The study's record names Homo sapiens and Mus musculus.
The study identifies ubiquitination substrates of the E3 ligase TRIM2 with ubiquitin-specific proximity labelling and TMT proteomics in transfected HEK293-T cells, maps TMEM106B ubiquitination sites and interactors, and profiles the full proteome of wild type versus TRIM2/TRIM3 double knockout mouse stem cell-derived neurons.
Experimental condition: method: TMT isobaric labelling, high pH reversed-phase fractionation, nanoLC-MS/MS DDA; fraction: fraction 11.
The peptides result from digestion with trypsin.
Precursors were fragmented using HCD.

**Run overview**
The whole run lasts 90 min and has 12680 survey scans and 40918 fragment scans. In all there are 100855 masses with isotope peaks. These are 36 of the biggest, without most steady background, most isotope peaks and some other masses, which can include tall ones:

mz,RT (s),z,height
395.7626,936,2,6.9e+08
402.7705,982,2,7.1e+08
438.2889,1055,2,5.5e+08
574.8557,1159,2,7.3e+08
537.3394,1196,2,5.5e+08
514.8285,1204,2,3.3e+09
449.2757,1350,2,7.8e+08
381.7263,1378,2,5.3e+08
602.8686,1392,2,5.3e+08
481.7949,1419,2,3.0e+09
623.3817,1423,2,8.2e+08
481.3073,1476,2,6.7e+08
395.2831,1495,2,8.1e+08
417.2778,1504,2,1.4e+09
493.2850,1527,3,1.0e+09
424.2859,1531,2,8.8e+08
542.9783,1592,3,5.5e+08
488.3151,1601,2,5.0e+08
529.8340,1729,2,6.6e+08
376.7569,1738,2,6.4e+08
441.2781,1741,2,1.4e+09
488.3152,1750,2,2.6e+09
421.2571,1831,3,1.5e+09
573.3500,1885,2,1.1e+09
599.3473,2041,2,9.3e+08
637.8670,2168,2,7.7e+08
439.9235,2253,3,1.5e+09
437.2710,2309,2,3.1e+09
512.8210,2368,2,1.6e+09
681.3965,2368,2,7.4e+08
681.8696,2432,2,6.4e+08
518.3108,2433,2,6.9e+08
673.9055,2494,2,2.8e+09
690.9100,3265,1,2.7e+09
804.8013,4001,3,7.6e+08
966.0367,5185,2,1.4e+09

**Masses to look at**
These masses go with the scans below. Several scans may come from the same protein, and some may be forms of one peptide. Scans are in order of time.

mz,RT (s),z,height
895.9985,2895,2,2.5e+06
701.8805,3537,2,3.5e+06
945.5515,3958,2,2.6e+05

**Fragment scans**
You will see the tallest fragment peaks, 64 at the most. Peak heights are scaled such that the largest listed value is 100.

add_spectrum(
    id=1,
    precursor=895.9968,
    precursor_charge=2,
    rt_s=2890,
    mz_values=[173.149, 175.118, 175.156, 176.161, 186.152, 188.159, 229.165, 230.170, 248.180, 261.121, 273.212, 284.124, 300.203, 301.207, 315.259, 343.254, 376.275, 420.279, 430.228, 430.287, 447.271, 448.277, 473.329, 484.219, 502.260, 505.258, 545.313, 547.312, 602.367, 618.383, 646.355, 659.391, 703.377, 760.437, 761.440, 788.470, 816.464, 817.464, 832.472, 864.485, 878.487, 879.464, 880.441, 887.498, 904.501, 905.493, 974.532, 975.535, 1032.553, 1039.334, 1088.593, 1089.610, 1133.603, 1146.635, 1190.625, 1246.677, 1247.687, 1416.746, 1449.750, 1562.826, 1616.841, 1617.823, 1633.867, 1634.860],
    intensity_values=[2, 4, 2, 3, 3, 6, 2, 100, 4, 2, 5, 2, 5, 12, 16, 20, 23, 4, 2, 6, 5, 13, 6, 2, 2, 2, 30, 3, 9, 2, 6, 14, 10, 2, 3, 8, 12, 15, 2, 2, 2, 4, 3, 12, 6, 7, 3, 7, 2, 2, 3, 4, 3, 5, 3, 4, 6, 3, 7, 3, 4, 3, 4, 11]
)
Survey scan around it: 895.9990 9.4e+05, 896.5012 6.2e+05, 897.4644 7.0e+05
Identified fragments: cleaved tag 230.170; b3 545.313; y1 376.275; b1 343.254; a1 315.259; y6 817.464; y4 659.391; b6 816.464; b7 887.498; b5 703.377; y3 602.367; a6 788.470; y8 975.535; y7 904.501; y11 iso1 1247.687; b4 646.355; b2 430.287; y11 1246.677; b8 974.532; y5 760.437; internal-GPE 284.124
Top hit: (tmt)-ISDTGLASGTGPEK(tmt), 0.99
Source protein: Lysine-specific demethylase 3B (Kdm3b, Q6ZPY7)

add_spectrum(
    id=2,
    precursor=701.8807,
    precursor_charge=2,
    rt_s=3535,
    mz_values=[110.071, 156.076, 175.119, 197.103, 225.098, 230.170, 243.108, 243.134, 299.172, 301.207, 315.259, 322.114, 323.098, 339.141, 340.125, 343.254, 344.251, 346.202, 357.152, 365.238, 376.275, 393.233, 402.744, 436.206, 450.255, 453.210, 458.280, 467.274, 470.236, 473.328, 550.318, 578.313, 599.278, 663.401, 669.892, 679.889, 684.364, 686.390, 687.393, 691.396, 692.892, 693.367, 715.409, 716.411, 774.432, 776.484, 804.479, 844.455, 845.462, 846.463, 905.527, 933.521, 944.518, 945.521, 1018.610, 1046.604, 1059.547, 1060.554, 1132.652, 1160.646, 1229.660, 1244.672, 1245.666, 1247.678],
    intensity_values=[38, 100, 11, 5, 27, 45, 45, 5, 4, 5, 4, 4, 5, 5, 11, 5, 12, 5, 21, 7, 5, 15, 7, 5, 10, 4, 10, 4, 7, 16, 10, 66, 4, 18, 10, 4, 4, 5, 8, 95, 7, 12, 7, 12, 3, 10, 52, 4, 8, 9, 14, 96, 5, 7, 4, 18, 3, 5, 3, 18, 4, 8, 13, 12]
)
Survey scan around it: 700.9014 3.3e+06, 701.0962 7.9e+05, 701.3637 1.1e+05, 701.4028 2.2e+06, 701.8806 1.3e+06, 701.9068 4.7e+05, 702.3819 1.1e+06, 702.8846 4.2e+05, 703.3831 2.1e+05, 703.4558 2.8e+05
Identified fragments: y1 156.076; b6 933.521; b4 691.396; b3 578.313; b5 804.479; y2 243.108; cleaved tag 230.170; imm. H 110.071; y2-H2O 225.098; y3 357.152; b7 1046.604; b8 1160.646; a4 663.401; b1 393.233; a6 905.527; b9 1247.678; precursor-NH3²⁺ 693.367; y3-NH3 340.125; b2 450.255; a3 550.318; a5 776.484; y4 470.236; a1 365.238; internal-IE 243.134; y3-H2O 339.141; y4-NH3 453.210; y5 599.278; a7 1018.610; internal-GQL 299.172; b9-H2O 1229.660; a8 1132.652
Top hit: (tmt)-YGQLIEINSH, 0.99
Source protein: Pachytene checkpoint protein 2 homolog (Trip13, Q3UA06)

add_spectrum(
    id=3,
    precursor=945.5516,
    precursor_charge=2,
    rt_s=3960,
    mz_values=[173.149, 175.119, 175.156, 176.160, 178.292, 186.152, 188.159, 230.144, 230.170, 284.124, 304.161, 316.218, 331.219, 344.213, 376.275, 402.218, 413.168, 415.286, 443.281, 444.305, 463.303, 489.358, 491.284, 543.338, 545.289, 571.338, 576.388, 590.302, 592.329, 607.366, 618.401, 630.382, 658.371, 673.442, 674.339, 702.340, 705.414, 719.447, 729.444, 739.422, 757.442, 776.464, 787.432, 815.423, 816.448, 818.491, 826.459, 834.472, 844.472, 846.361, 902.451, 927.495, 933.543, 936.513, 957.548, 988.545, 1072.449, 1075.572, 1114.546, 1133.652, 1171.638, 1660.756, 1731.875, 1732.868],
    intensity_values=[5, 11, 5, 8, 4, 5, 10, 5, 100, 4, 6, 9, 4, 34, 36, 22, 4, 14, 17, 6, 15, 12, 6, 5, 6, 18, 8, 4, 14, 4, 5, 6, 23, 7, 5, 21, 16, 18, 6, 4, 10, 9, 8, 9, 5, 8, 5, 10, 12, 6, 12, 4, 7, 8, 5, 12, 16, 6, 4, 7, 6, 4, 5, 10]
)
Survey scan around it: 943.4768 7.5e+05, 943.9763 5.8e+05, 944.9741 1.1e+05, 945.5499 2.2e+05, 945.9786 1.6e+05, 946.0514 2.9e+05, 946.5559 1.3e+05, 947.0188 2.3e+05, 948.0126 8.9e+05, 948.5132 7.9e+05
Identified fragments: cleaved tag 230.170; y1 376.275; b1 344.213; b4 658.371; b3 571.338; y4 719.447; b2 443.281; a2 415.286; b6 844.472; y2 489.358; y5 834.472; b5 757.442; a1 316.218; y8 1133.652; y6 933.543; b9 1171.638; a5 729.444; a3 543.338; b6-H2O 826.459; y3 618.401; b7 957.548; b5-H2O 739.422
Top hit: (tmt)-NVQSVSIVDTELK(tmt), 0.99
Source protein: Pachytene checkpoint protein 2 homolog (Trip13, Q3UA06)

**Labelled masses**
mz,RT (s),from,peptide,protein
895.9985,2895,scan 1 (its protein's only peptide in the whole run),(tmt)-ISDTGLASGTGPEK(tmt),Kdm3b (rests on one peptide)
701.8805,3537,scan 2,(tmt)-YGQLIEINSH,Trip13
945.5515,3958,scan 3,(tmt)-NVQSVSIVDTELK(tmt),Trip13

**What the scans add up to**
- Scans 2 and 3: 2 peptides of Pachytene checkpoint protein 2 homolog (Trip13, Q3UA06). These scans cover residues 69-81 and 206-215 of its 432 residues.